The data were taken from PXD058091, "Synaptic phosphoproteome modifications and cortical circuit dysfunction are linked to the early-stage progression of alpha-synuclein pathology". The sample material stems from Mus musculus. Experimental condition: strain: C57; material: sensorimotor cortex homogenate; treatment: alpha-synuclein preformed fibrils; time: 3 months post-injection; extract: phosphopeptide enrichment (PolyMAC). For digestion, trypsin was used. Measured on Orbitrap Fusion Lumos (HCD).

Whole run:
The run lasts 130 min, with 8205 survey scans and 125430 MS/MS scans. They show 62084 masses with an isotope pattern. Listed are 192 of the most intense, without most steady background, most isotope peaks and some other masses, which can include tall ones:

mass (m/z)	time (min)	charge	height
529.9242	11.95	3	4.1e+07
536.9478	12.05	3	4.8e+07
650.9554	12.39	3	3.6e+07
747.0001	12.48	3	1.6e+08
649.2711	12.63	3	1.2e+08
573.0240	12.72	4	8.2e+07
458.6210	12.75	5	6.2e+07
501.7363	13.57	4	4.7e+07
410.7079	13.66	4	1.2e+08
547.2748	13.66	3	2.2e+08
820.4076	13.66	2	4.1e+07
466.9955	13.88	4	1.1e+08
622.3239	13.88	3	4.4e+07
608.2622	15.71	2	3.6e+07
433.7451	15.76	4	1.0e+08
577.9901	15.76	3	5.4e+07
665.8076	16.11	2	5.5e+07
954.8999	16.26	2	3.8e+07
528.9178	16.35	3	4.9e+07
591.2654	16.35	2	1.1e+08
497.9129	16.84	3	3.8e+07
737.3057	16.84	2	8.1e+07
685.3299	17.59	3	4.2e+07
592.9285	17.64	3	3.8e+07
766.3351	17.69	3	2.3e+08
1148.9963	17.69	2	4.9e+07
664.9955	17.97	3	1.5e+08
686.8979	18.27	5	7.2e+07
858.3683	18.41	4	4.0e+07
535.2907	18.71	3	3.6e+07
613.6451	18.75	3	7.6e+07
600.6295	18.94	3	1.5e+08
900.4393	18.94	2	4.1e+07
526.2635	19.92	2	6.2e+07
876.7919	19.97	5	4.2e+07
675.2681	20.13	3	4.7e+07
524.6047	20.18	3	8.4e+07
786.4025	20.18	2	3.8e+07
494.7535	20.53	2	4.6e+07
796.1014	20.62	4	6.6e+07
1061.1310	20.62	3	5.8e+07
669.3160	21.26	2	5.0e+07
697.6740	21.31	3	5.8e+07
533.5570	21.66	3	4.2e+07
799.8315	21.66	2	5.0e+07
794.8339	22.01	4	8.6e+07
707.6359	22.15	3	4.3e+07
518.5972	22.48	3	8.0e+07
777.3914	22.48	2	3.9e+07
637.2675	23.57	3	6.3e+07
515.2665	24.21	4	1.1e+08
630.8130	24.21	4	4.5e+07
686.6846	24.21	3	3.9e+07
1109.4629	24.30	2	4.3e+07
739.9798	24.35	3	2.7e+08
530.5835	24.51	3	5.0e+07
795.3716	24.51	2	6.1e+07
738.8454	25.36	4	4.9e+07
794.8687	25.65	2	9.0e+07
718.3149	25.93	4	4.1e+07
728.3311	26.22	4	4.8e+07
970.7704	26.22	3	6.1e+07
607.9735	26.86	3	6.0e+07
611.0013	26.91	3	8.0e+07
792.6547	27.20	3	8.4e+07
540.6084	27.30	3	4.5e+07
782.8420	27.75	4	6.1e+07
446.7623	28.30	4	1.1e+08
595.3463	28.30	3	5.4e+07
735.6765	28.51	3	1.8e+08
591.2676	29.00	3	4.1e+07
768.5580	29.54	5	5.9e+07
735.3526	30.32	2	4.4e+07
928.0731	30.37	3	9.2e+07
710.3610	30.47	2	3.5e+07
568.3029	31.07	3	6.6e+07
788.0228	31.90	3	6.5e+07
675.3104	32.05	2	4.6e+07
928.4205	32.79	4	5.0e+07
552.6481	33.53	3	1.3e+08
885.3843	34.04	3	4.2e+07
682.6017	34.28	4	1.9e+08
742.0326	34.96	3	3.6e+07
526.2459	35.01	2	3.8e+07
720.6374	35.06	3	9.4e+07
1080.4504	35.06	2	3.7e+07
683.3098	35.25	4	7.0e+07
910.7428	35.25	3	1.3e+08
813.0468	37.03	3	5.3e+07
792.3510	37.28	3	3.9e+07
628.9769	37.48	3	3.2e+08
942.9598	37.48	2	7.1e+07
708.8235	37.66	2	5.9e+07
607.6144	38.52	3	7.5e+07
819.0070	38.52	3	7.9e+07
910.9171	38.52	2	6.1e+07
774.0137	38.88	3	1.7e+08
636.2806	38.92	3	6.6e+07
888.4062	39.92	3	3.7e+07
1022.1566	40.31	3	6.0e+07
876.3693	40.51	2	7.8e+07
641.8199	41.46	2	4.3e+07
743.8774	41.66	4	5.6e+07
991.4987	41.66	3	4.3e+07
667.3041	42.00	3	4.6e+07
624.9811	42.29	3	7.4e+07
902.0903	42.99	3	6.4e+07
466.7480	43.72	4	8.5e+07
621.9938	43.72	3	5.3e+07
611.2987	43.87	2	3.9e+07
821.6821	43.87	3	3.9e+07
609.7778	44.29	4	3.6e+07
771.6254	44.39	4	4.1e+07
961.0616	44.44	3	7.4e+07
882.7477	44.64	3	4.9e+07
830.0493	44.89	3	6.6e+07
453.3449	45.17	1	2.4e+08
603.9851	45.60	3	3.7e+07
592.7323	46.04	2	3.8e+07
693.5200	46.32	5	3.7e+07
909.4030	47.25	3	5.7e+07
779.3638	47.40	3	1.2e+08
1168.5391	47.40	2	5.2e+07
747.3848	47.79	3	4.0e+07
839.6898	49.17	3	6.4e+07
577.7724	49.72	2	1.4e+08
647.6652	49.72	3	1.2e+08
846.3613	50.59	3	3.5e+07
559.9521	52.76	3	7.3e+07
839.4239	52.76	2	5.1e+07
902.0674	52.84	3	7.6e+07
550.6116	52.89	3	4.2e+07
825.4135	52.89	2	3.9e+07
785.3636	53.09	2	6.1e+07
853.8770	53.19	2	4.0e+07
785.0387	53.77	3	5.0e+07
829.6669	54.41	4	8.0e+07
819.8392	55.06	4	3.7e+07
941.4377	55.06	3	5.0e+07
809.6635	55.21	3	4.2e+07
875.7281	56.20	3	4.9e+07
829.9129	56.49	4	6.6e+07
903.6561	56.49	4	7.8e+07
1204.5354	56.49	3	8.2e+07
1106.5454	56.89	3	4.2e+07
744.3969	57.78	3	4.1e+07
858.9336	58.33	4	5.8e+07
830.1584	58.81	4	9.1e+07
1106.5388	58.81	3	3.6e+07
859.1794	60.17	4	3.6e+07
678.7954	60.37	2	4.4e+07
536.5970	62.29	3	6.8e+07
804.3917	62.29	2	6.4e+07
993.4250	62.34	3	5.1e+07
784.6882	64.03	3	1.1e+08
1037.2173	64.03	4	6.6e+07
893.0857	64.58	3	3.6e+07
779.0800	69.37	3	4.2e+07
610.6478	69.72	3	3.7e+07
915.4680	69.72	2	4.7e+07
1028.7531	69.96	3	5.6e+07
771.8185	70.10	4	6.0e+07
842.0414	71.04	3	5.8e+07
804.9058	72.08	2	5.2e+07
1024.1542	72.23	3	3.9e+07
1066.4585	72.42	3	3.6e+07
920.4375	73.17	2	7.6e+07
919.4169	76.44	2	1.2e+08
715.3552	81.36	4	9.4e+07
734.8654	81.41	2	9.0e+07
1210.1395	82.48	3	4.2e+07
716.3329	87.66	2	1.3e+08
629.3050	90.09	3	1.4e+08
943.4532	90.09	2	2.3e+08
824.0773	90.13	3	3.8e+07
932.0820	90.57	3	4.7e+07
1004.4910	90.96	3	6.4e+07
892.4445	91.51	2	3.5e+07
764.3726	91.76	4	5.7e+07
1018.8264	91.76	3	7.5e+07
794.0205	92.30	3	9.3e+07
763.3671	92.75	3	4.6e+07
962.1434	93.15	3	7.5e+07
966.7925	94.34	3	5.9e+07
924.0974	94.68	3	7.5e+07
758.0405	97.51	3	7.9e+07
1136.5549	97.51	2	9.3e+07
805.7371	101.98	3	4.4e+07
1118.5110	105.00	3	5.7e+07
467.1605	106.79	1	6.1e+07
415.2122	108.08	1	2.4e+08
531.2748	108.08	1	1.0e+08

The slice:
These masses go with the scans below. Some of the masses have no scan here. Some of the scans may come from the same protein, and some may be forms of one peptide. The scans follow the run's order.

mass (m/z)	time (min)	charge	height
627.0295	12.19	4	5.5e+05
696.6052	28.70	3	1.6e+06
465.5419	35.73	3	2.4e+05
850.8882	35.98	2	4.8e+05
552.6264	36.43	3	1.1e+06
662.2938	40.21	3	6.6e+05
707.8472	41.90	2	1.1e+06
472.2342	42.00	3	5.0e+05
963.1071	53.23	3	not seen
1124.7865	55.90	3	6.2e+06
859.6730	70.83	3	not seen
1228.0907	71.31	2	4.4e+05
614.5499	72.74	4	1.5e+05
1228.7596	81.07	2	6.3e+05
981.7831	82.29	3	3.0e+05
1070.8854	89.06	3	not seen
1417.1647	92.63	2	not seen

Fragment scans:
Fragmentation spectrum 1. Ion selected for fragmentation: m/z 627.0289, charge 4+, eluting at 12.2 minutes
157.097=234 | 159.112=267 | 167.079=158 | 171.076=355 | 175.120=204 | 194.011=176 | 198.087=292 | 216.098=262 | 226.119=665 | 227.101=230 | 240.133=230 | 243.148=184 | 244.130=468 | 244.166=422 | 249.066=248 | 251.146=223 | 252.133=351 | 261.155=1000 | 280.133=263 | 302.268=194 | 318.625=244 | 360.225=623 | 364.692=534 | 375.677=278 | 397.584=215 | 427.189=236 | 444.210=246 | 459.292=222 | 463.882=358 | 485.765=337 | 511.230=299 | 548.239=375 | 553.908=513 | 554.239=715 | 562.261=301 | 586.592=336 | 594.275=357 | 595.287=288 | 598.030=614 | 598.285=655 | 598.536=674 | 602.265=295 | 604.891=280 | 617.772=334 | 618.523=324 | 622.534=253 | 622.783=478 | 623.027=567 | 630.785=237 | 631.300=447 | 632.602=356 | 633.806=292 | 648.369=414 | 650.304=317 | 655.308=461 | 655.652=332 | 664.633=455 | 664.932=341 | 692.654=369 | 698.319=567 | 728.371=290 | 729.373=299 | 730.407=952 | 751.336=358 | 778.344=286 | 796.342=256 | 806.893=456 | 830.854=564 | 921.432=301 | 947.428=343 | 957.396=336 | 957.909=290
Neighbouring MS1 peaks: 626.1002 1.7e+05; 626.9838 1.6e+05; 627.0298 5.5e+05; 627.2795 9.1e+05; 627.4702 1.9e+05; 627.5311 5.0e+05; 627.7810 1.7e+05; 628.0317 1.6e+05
Interpreted peaks: 198.087: b2-H2O; 216.098: b2; 244.130: y2-NH3; 261.155: y2; 360.225: y3; 427.189: b4-NH3; 444.210: b4; 459.292: y4; 562.261: b11-H2O++; 622.534: p-H2O++++; 622.783: p-H2O++++ 13C; 630.785: b12-H2O++; 633.806: y12-H3PO4++; 730.407: y7; 751.336: y13++; 778.344: b8-H2O; 796.342: b15-NH3++
Match: QSVEASGHHAHHQSDS[+79.9663]PSSVVNK (55%); QSVEASGHHAHHQS[+79.9663]DSPSSVVNK (15%); QSVEAS[+79.9663]GHHAHHQSDSPSSVVNK (15%)
Localization is not certain.
Source protein: DDB1 and CUL4 associated factor 6 (Dcaf6, A0A0A6YVW2)

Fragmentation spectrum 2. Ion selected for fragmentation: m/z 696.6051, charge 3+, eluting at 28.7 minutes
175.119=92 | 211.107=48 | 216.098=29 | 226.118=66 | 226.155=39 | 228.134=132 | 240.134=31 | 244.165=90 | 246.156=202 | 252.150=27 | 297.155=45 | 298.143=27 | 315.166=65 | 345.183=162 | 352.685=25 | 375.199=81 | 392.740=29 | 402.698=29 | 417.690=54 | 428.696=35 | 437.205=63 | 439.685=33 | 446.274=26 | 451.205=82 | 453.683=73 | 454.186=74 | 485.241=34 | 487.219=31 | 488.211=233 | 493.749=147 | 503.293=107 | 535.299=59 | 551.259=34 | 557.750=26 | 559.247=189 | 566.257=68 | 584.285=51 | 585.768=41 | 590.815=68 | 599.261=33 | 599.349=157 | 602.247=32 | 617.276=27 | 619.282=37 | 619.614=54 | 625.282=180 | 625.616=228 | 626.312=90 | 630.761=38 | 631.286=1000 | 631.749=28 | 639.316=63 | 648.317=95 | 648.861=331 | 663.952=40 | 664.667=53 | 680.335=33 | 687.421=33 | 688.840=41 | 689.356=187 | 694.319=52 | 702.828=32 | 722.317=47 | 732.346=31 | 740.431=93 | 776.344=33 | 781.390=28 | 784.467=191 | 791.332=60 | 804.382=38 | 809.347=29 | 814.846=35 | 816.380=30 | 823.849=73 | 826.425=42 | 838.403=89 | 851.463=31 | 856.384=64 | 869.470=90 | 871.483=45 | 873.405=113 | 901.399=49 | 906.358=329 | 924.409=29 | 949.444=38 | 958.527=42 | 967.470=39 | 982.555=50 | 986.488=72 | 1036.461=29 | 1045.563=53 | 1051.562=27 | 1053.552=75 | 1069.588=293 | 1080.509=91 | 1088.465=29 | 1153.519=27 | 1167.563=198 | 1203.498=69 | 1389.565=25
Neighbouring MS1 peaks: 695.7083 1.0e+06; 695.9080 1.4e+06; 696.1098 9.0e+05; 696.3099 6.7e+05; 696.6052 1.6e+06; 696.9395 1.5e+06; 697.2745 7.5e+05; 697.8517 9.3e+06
Interpreted peaks: 175.119: y1; 246.156: y2; 252.150: y4++; 297.155: int. GEK-H2O; 315.166: int. GEK; 345.183: y6++; 375.199: y3; 402.698: y7++; 437.205: y8-H3PO4++; 453.683: b8-H3PO4++; 454.186: b8-H3PO4++ 13C; 488.211: b4; 493.749: y9-H3PO4++; 503.293: y4; 551.259: y10-H3PO4++; 559.247: b5; 663.952: p-H3PO4+++; 689.356: y6; 694.319: a6; 722.317: b6; 791.332: b7-H3PO4; 804.382: y7; 873.405: y8-H3PO4; 906.358: b8-H3PO4; 986.488: y9-H3PO4
Match: RDTDAYS[+79.9663]DLS[+79.9663]DGEKEAR (99%)
Source protein: Protein FAM131B (Fam131b, Q3TY60)

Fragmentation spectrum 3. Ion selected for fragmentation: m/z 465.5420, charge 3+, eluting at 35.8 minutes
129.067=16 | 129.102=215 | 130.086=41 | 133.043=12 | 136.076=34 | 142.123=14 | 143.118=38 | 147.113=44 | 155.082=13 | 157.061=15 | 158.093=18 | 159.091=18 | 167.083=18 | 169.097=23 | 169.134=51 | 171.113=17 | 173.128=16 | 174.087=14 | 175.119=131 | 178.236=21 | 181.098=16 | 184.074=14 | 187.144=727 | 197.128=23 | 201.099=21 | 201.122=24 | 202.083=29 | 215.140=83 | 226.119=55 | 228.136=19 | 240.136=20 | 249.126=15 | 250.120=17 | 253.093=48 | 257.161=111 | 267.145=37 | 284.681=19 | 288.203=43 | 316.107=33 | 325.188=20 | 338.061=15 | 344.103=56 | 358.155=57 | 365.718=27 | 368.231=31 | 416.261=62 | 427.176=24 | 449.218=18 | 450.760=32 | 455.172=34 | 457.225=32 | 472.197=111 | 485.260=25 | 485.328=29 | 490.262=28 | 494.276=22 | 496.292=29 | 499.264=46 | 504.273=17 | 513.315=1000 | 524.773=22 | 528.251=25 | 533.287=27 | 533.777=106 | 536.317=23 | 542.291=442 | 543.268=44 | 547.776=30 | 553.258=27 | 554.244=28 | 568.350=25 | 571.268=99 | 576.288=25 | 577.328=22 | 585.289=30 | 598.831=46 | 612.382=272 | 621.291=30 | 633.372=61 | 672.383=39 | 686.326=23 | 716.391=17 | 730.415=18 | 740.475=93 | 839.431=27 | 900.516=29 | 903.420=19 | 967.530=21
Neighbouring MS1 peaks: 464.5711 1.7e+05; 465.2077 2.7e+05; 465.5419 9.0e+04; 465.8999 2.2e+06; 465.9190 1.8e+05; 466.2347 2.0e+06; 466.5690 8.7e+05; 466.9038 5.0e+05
Interpreted peaks: -
Match: none found

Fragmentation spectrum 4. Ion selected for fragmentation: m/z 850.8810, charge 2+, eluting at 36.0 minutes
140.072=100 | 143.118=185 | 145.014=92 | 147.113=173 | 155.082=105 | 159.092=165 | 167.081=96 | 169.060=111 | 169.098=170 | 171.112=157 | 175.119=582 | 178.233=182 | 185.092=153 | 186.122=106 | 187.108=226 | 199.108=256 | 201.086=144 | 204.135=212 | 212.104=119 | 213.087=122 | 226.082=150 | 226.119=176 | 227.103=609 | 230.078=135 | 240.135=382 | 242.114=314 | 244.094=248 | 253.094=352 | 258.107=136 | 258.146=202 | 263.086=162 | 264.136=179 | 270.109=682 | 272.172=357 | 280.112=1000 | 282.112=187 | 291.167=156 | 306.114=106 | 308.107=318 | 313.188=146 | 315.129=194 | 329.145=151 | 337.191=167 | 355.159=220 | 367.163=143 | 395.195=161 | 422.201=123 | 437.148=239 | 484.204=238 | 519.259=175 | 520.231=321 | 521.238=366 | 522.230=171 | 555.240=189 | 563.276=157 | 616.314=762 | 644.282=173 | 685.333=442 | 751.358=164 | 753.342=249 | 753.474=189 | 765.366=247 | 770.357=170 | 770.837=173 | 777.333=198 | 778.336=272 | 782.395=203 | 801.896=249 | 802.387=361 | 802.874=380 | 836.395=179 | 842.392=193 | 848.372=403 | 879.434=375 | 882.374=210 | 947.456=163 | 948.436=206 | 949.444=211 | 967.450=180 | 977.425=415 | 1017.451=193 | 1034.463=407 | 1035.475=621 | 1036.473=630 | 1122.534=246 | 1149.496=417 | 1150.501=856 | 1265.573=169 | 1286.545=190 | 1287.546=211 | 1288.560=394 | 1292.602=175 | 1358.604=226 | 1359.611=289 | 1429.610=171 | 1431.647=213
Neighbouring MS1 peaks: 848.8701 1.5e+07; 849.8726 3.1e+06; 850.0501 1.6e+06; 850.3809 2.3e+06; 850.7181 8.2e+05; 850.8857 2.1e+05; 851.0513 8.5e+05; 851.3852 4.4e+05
Interpreted peaks: -
Match: unknown

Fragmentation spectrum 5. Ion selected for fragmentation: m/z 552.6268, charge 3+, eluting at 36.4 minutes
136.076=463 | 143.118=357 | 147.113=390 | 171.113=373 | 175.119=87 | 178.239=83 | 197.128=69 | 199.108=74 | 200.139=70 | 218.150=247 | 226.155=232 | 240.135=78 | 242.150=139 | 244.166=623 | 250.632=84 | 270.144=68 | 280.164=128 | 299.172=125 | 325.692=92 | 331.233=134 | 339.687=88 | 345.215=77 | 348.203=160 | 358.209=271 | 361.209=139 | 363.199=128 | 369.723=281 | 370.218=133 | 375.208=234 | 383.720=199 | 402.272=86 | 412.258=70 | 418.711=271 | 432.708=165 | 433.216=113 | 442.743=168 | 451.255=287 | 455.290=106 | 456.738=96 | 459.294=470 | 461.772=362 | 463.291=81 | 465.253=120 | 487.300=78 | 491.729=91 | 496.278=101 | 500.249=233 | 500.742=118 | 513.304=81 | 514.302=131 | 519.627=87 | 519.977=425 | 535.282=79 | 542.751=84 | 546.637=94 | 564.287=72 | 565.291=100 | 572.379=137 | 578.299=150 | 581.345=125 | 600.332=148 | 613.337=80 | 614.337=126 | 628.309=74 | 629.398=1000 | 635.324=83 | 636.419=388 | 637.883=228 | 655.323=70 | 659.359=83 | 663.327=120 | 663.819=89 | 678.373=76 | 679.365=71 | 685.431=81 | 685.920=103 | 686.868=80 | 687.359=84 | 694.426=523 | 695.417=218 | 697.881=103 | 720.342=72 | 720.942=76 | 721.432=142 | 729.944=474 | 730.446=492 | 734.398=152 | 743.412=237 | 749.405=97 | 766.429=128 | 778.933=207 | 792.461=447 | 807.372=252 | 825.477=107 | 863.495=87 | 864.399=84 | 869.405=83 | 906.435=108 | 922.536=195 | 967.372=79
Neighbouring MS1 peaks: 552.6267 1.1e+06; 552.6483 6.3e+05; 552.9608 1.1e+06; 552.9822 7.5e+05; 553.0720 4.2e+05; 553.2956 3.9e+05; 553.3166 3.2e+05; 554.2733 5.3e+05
Interpreted peaks: 136.076: imm(Y); 147.113: y1; 200.139: y2-H2O; 218.150: y2; 242.150: int. IGA; 299.172: int. GIGA; 331.233: y3; 348.203: b6-H3PO4++; 383.720: b7-H3PO4++; 402.272: y4; 432.708: b7++; 459.294: y5; 465.253: b8-H3PO4++; 542.751: b9++; 572.379: y6; 614.337: b12-H3PO4++; 629.398: y7; 663.327: b12++; 766.429: b7-H3PO4; 792.461: y8; 863.495: y9; 864.399: b7
Match: LKRNS[+79.9663]NAYGIGALAK (99%)
Source protein: Protein FAM131B (Fam131b, Q3TY60)

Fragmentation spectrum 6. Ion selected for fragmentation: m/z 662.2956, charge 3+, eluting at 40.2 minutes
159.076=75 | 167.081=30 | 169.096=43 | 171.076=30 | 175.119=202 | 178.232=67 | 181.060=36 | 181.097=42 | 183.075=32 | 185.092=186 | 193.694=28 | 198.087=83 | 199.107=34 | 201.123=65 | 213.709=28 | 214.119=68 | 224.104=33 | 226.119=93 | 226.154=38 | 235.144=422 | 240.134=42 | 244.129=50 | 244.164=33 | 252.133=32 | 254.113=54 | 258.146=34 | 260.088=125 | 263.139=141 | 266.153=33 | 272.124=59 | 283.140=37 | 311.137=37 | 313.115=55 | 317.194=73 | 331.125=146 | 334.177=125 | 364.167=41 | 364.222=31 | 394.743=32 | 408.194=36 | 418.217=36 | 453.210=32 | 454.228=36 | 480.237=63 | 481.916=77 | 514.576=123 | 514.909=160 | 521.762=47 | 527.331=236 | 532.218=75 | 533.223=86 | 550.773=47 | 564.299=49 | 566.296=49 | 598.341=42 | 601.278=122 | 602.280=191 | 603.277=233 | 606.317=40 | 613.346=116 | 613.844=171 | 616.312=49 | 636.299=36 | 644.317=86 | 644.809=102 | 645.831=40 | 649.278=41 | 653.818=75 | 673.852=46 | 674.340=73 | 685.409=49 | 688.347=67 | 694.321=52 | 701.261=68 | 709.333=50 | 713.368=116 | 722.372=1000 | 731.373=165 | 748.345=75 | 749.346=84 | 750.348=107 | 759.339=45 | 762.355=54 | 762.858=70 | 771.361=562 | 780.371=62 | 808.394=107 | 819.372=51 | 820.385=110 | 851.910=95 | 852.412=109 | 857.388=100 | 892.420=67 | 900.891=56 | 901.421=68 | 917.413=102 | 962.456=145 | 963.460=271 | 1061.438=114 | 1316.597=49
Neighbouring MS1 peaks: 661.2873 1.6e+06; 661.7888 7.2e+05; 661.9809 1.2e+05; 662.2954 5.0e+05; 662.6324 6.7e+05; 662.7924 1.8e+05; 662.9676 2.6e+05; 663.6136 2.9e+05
Interpreted peaks: 167.081: b2-H2O; 175.119: y1; 185.092: b2; 244.129: a3; 254.113: b3-H2O; 260.088: int. SGD; 272.124: b3; 311.137: b4-H2O; 317.194: y3; 331.125: int. ASGD; 527.331: y5; 566.296: y10-H3PO4++; 722.372: y14-H3PO4++; 762.355: y14-H2O++; 762.858: y14-H2O++ 13C; 771.361: y14++; 808.394: y16-H3PO4++; 851.910: y17-H3PO4++; 852.412: y17-H3PO4++ 13C; 857.388: y16++
Match: [+42.0106]-AASGDPGSAESYRS[+79.9663]PLAAR (70%); [+42.0106]-AASGDPGSAES[+79.9663]YRSPLAAR (25%)
Localization is not certain.
Source protein: Adenylosuccinate lyase (Adsl, P54822)

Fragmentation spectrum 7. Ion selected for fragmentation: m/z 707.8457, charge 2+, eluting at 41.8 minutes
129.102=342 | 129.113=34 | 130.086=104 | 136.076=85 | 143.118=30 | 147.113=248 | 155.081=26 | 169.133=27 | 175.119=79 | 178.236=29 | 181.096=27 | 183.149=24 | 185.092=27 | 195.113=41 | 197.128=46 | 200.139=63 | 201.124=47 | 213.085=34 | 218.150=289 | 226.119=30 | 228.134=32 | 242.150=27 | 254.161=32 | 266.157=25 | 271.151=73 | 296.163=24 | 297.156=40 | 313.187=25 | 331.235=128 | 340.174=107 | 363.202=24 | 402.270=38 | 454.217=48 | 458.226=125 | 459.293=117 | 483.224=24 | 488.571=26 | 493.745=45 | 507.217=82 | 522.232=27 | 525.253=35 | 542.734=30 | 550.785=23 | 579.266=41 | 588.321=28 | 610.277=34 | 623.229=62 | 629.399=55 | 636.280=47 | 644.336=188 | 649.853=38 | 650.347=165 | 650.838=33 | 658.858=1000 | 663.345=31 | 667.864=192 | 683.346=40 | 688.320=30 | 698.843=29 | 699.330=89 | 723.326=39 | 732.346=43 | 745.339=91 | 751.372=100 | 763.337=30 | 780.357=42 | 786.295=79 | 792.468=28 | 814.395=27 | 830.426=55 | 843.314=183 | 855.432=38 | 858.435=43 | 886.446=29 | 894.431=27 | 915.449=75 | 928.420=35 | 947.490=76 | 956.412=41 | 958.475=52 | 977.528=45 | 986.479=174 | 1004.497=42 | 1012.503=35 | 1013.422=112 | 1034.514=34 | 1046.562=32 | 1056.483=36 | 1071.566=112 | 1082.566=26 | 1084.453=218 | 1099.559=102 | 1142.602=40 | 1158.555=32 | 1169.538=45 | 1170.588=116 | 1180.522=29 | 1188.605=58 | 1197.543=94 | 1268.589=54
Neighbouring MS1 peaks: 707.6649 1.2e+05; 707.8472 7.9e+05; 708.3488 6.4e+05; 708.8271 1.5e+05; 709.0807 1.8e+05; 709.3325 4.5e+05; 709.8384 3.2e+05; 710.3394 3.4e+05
Against scan 5, the neutral mass is about 241.18 Da lighter. The peaks in common include that scan's y1, y2, y3, y4, y5, y7 and y8. Shifted by that mass, divided by the ion's charge: that scan's b7 to 623.229 (b5 here), b12++ to 542.734 (b10++ here).
Interpreted peaks: 129.102: y1-H2O; 129.113: a1; 130.086: y1-NH3; 136.076: imm(Y); 147.113: y1; 200.139: y2-H2O; 201.124: y2-NH3; 218.150: y2; 228.134: int. GIG; 242.150: int. IGA; 271.151: b2; 313.187: int. GALA; 331.235: y3; 340.174: b3-H3PO4; 402.270: y4; 454.217: b4-H3PO4; 458.226: b9-H3PO4++; 459.293: y5; 493.745: b10-H3PO4++; 507.217: b9++; 525.253: b5-H3PO4; 542.734: b10++; 623.229: b5; 629.399: y7; 658.858: p-H3PO4++; 688.320: b6-H3PO4; 698.843: p-H2O++; 699.330: p-NH3++; 745.339: b7-H3PO4; 786.295: b6; 792.468: y8; 843.314: b7; 858.435: b8-H3PO4; 915.449: b9-H3PO4; 956.412: b8; 977.528: y10; 986.479: b10-H3PO4; 1013.422: b9; 1046.562: y11-H3PO4; 1084.453: b10; 1099.559: b11-H3PO4; 1170.588: b12-H3PO4; 1180.522: b11-NH3; 1197.543: b11; 1268.589: b12
Match: RNS[+79.9663]NAYGIGALAK (99%)
Source protein: Protein FAM131B (Fam131b, Q3TY60)

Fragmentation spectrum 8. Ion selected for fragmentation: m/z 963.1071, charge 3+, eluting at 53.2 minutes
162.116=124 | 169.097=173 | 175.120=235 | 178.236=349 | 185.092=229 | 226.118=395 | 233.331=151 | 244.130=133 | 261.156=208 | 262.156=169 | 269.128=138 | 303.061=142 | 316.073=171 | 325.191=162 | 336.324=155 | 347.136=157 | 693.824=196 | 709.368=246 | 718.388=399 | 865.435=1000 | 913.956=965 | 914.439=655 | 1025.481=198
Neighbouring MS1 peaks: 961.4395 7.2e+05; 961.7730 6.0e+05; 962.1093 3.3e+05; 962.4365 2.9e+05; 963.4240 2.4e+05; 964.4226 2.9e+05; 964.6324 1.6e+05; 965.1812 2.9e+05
Interpreted peaks: -
Match: no reliable match

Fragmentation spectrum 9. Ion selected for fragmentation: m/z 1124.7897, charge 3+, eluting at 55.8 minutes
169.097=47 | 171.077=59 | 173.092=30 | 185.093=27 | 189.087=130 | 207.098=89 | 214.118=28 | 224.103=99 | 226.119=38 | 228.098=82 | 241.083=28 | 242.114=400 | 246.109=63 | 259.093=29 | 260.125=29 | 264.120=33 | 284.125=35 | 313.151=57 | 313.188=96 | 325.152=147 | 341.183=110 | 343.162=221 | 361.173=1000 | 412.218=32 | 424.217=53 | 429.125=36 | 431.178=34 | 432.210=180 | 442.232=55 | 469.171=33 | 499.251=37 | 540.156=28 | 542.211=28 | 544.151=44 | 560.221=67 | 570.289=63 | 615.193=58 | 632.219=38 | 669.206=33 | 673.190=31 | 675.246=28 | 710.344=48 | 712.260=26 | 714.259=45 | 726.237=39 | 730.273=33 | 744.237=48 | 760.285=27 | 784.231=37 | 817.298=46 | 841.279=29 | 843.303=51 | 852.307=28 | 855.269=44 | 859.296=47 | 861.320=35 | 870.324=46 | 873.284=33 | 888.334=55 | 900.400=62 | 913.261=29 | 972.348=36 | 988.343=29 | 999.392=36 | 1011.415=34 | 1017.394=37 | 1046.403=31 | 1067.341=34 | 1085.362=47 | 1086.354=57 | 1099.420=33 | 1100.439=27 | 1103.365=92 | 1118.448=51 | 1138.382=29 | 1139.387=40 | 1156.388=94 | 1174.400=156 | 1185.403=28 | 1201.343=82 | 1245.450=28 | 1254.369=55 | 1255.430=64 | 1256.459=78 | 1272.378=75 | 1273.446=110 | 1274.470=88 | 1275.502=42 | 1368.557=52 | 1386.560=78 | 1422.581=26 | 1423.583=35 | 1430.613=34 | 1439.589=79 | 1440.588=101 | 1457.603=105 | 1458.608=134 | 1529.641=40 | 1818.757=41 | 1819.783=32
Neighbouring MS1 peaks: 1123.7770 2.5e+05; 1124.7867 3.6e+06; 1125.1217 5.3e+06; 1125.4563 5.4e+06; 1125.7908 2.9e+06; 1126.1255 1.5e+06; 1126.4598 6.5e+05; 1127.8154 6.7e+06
Interpreted peaks: 169.097: int. AP; 173.092: b2; 185.093: int. PS; 189.087: y2-H2O; 207.098: y2; 224.103: int. PSG-H2O; 226.119: int. APG; 241.083: int. EE-H2O; 242.114: int. PSG; 246.109: y3-H2O; 259.093: int. EE; 264.120: y3; 284.125: b3-H2O; 313.151: int. APSG; 341.183: int. PSGV; 343.162: y4-H2O; 361.173: y4; 431.178: b4; 432.210: y5; 442.232: int. PSGVT; 499.251: int. PSGVTG; 542.211: b5-H2O; 560.221: b5; 675.246: b6; 859.296: b8-H3PO4; 988.343: b9-H3PO4; 1103.365: b10-H3PO4; 1174.400: b11-H3PO4; 1201.343: b10; 1254.369: b11-H2O; 1272.378: b11; 1386.560: b13-H3PO4; 1457.603: b14-H3PO4; 1458.608: b14-H3PO4 13C
Match: ATEEEDS[+79.9663]DEDAVLAPSGVTGAGTGDEGDGQAPGST (90%)
Source protein: Ran-binding protein 3 (Ranbp3, Q9CT10)

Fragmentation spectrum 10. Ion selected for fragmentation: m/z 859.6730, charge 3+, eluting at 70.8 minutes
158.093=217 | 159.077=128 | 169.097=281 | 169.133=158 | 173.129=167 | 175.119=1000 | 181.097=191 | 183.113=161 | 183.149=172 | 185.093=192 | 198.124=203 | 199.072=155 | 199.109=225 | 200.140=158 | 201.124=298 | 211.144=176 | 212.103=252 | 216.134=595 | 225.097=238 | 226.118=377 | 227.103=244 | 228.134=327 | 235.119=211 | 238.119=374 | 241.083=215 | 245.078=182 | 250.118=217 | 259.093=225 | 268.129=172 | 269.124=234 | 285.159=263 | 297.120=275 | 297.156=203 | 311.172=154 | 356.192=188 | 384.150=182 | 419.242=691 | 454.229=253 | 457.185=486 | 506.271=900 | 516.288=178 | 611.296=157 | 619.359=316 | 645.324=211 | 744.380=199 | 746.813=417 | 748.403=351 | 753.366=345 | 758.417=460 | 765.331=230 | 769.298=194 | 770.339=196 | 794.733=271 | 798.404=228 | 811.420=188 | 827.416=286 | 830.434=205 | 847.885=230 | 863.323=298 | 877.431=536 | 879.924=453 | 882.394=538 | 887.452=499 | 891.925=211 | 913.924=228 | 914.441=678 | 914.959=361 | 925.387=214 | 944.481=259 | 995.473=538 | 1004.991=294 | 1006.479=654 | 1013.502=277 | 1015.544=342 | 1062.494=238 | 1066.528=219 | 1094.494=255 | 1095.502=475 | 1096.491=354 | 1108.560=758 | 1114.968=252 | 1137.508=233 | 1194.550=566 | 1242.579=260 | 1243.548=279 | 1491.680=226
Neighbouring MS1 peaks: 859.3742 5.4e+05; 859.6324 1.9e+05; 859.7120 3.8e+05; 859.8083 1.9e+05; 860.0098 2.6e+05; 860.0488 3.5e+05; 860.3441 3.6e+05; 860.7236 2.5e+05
Interpreted peaks: 158.093: y1-NH3; 175.119: y1; 225.097: b2; 226.118: int. PAG; 419.242: y3; 457.185: b4-H3PO4; 506.271: y4; 619.359: y5; 748.403: y6; 863.323: b8-H2O; 877.431: y7; 1006.479: y8; 1137.508: y9; 1194.550: y10
Match: HSS[+79.9663]YPAGTEEDEGMEEELSPFR (75%); HS[+79.9663]SYPAGTEEDEGMEEELSPFR (5%); HSSYPAGT[+79.9663]EEDEGMEEELSPFR (5%)
Localization is not certain.
Source protein: Bcl2-associated agonist of cell death (Bad, Q61337)

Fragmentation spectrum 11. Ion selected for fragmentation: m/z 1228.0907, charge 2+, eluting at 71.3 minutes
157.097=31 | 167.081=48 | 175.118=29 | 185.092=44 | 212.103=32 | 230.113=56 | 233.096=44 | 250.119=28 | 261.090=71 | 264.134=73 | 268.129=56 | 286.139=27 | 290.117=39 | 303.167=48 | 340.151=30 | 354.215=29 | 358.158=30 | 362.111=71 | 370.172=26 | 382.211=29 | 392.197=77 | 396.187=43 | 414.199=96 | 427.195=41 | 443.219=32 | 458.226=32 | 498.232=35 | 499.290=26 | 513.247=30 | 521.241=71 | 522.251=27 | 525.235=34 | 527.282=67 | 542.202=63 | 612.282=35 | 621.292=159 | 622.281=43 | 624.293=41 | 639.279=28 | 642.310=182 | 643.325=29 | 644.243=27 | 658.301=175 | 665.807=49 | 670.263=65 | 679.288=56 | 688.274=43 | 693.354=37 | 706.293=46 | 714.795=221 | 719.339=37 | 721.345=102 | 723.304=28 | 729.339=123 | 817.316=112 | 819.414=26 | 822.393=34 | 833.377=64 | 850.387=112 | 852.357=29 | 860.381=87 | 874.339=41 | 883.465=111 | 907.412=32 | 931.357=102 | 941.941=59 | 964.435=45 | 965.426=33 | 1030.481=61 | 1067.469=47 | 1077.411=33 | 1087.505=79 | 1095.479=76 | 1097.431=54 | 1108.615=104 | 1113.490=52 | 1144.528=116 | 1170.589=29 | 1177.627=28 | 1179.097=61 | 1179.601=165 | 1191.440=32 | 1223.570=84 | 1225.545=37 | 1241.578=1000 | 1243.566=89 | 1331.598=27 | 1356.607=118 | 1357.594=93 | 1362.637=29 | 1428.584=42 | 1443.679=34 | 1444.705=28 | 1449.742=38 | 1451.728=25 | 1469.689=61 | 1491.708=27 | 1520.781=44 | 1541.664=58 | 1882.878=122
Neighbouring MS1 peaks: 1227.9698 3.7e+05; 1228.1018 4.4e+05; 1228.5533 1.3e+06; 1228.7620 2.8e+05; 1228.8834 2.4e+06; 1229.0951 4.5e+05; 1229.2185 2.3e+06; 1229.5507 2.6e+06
Interpreted peaks: 175.118: y1; 290.117: b3; 443.219: y3; 819.414: b8-H2O; 883.465: y7; 1108.615: y9; 1177.627: y10-H3PO4; 1179.097: p-H3PO4++; 1179.601: p-H3PO4++ 13C; 1449.742: y13-H3PO4; 1520.781: y14-H3PO4
Match: TGMYVATLAGSQS[+79.9663]PKPLMVHMR (85%); TGMYVATLAGS[+79.9663]QSPKPLMVHMR (5%)
Localization is not certain.
Source protein: Sodium-dependent proline transporter (Slc6a7, Q6PGE7)

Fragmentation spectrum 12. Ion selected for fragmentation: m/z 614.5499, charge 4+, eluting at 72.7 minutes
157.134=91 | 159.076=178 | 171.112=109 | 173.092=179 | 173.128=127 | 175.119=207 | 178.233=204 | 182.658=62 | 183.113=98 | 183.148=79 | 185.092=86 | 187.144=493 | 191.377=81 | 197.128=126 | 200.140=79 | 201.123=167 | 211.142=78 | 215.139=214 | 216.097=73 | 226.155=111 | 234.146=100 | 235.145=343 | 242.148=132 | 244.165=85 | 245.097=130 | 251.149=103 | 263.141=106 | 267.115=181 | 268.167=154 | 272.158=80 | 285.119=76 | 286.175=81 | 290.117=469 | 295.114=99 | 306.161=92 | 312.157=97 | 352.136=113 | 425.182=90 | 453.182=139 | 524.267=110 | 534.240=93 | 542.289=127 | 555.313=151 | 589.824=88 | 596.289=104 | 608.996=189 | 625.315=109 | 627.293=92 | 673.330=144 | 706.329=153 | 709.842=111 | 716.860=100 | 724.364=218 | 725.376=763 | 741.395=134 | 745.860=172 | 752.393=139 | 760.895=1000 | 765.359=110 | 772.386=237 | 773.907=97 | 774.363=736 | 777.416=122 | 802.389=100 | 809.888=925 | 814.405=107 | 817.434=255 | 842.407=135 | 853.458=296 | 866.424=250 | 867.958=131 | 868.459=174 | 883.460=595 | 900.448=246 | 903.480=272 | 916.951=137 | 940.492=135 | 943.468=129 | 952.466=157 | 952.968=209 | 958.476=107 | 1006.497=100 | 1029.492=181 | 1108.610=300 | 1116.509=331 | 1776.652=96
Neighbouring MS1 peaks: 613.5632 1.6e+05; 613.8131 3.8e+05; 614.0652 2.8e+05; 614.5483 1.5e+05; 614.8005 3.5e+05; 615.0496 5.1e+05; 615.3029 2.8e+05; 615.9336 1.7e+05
Same neutral mass as scan 11, at another charge. Shared peaks include scan 11's b3, y1, y7 and y9.
Interpreted peaks: 159.076: b2; 171.112: int. VA; 173.092: int. AT; 175.119: y1; 183.148: int. PL-CO; 187.144: int. TL-CO; 197.128: int. TL-H2O; 211.142: int. PL; 215.139: int. TL; 216.097: int. SQ; 226.155: int. PK; 235.145: int. YV-CO; 242.148: int. LAG; 263.141: int. YV; 267.115: int. MY-CO; 268.167: int. ATL-H2O; 272.158: int. VAT; 286.175: int. ATL; 290.117: b3; 295.114: int. MY; 306.161: y2; 352.136: int. GMY; 453.182: b4; 534.240: b5-H2O; 542.289: y4; 673.330: y5; 706.329: b7-H2O; 725.376: y13-H3PO4++; 745.860: y12++; 760.895: y14-H3PO4++; 765.359: y13-H2O++; 774.363: y13++; 809.888: y14++; 817.434: y15-H3PO4++; 866.424: y15++; 867.958: y16-H3PO4++; 868.459: y16-H3PO4++ 13C; 883.460: y7; 903.480: y17-H3PO4++; 916.951: y16++; 943.468: y17-H2O++; 952.466: y17++; 952.968: y17++ 13C; 1108.610: y9
Match: TGMYVATLAGSQS[+79.9663]PKPLMVHMR (85%); TGMYVATLAGS[+79.9663]QSPKPLMVHMR (15%)
Localization is not certain.
Source protein: Sodium-dependent proline transporter (Slc6a7, Q6PGE7)

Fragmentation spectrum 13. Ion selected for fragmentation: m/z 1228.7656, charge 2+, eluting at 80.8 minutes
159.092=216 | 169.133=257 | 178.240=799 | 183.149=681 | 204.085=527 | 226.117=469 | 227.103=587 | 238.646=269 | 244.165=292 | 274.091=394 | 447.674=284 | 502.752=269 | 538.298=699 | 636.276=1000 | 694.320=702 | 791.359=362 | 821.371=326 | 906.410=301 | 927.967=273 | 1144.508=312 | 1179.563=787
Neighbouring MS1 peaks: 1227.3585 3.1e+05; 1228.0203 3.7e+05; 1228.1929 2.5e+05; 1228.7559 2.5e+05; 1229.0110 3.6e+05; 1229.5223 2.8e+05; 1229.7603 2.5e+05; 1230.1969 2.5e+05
Interpreted peaks: -
Match: none found

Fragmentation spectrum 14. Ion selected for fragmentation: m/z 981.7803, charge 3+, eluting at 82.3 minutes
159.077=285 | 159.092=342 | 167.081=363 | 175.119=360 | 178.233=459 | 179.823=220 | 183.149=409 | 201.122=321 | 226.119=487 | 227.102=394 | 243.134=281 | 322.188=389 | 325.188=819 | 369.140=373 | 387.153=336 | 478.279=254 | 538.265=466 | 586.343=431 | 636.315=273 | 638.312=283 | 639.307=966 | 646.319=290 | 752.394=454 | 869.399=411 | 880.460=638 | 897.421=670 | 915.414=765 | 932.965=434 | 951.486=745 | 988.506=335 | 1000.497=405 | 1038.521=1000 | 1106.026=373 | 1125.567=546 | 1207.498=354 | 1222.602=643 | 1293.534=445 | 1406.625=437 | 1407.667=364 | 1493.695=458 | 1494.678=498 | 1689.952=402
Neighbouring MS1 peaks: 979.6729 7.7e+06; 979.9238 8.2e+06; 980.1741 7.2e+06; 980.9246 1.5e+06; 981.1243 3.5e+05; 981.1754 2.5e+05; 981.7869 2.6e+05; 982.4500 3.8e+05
Interpreted peaks: 159.077: b2; 175.119: y1; 201.122: int. LS; 226.119: y3++; 243.134: int. LE; 322.188: y2; 325.188: int. PLN; 369.140: int. EQE-H2O; 387.153: int. EQE; 538.265: y4; 639.307: y5; 646.319: y12-H3PO4++; 752.394: y6; 880.460: y7; 915.414: b8; 951.486: y8; 1038.521: y9; 1125.567: y10; 1222.602: y11; 1493.695: y14-H3PO4
Match: TGLEQEEQPLNLSDS[+79.9663]PSSAQLTSEFR (98%)
Source protein: Nucleolar protein 4 (Nol4, P60954)

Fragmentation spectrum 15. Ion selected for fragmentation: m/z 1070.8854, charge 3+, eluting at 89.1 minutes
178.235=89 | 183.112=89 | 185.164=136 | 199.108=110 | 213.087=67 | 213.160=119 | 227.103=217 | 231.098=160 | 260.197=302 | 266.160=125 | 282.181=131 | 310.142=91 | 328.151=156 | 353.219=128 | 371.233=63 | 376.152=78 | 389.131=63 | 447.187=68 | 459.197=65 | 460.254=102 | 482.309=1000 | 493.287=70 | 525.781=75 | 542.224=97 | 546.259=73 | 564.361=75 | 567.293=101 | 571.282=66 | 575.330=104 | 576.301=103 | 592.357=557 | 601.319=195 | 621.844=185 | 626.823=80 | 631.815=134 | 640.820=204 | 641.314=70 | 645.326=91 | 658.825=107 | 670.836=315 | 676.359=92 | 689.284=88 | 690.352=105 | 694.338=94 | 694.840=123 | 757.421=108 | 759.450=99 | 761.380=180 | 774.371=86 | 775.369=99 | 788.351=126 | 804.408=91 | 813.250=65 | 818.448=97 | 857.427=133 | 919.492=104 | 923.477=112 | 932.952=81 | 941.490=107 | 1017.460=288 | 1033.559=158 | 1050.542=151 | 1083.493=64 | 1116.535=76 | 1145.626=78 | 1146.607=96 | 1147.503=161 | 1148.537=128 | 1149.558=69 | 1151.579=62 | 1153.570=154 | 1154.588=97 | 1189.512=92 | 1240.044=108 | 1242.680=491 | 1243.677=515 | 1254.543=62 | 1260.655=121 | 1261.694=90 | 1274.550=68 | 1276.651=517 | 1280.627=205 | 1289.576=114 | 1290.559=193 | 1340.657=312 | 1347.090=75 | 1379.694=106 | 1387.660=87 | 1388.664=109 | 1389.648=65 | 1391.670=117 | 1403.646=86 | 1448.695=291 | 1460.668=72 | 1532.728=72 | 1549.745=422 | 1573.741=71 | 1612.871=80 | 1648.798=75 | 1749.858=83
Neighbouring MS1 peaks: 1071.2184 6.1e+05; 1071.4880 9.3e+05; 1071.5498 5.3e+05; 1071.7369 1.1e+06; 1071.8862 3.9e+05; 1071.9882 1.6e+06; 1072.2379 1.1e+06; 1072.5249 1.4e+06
Interpreted peaks: 185.164: a2; 213.160: b2; 282.181: b3-H2O; 353.219: b4-H2O; 371.233: b4; 376.152: int. PDY; 447.187: int. PDYA; 482.309: y4; 621.844: y12-H3PO4++; 645.326: int. PDYAVV; 670.836: y12++; 759.450: y7-H3PO4; 804.408: y15-H2O++; 857.427: y7; 923.477: b10-H2O; 941.490: b10; 1145.626: y11-H3PO4; 1153.570: b12; 1242.680: y12-H3PO4; 1243.677: y12-H3PO4 13C; 1340.657: y12; 1387.660: b14; 1388.664: b14 13C
Match: VISAPVSDATPDYAVVTALPPTSTPPT[+79.9663]PPLR (80%)
Source protein: Protein enabled homolog (Enah, Q03173), if the peptide is right

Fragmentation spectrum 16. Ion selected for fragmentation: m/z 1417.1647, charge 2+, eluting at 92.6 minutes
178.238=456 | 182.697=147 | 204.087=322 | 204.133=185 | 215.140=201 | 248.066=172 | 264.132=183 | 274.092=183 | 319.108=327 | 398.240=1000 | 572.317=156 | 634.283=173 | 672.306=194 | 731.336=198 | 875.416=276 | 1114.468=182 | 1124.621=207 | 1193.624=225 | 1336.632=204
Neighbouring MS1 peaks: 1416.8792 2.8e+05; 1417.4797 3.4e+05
Interpreted peaks: -
Match: no peptide assigned

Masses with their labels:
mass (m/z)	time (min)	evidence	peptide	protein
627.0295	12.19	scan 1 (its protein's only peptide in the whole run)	QSVEASGHHAHHQSDS[+79.9663]PSSVVNK (site uncertain)	Dcaf6 (rests on one peptide)
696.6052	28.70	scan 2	RDTDAYS[+79.9663]DLS[+79.9663]DGEKEAR	Fam131b
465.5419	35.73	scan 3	unassigned	-
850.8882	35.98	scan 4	unassigned	-
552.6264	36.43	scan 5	LKRNS[+79.9663]NAYGIGALAK	Fam131b
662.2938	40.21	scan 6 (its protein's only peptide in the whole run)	[+42.0106]-AASGDPGSAESYRS[+79.9663]PLAAR (site uncertain)	Adsl (rests on one peptide)
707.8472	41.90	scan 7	RNS[+79.9663]NAYGIGALAK	Fam131b
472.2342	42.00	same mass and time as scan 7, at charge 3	RNS[+79.9663]NAYGIGALAK	Fam131b
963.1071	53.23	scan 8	unassigned	-
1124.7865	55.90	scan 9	ATEEEDS[+79.9663]DEDAVLAPSGVTGAGTGDEGDGQAPGST	Ranbp3
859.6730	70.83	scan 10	HSS[+79.9663]YPAGTEEDEGMEEELSPFR (site uncertain)	Bad
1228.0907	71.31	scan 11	TGMYVATLAGSQS[+79.9663]PKPLMVHMR (site uncertain)	Slc6a7
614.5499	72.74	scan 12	TGMYVATLAGSQS[+79.9663]PKPLMVHMR (site uncertain)	Slc6a7
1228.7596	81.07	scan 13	unassigned	-
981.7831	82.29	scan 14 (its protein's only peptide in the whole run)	TGLEQEEQPLNLSDS[+79.9663]PSSAQLTSEFR	Nol4 (rests on one peptide)
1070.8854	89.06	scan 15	VISAPVSDATPDYAVVTALPPTSTPPT[+79.9663]PPLR (uncertain)	Enah, if the peptide is right
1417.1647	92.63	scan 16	unassigned	-

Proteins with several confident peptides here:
- Scans 2, 5 and 7: 3 peptides of Protein FAM131B (Fam131b, Q3TY60). These scans cover residues 43-57 and 108-124 of its 332 residues.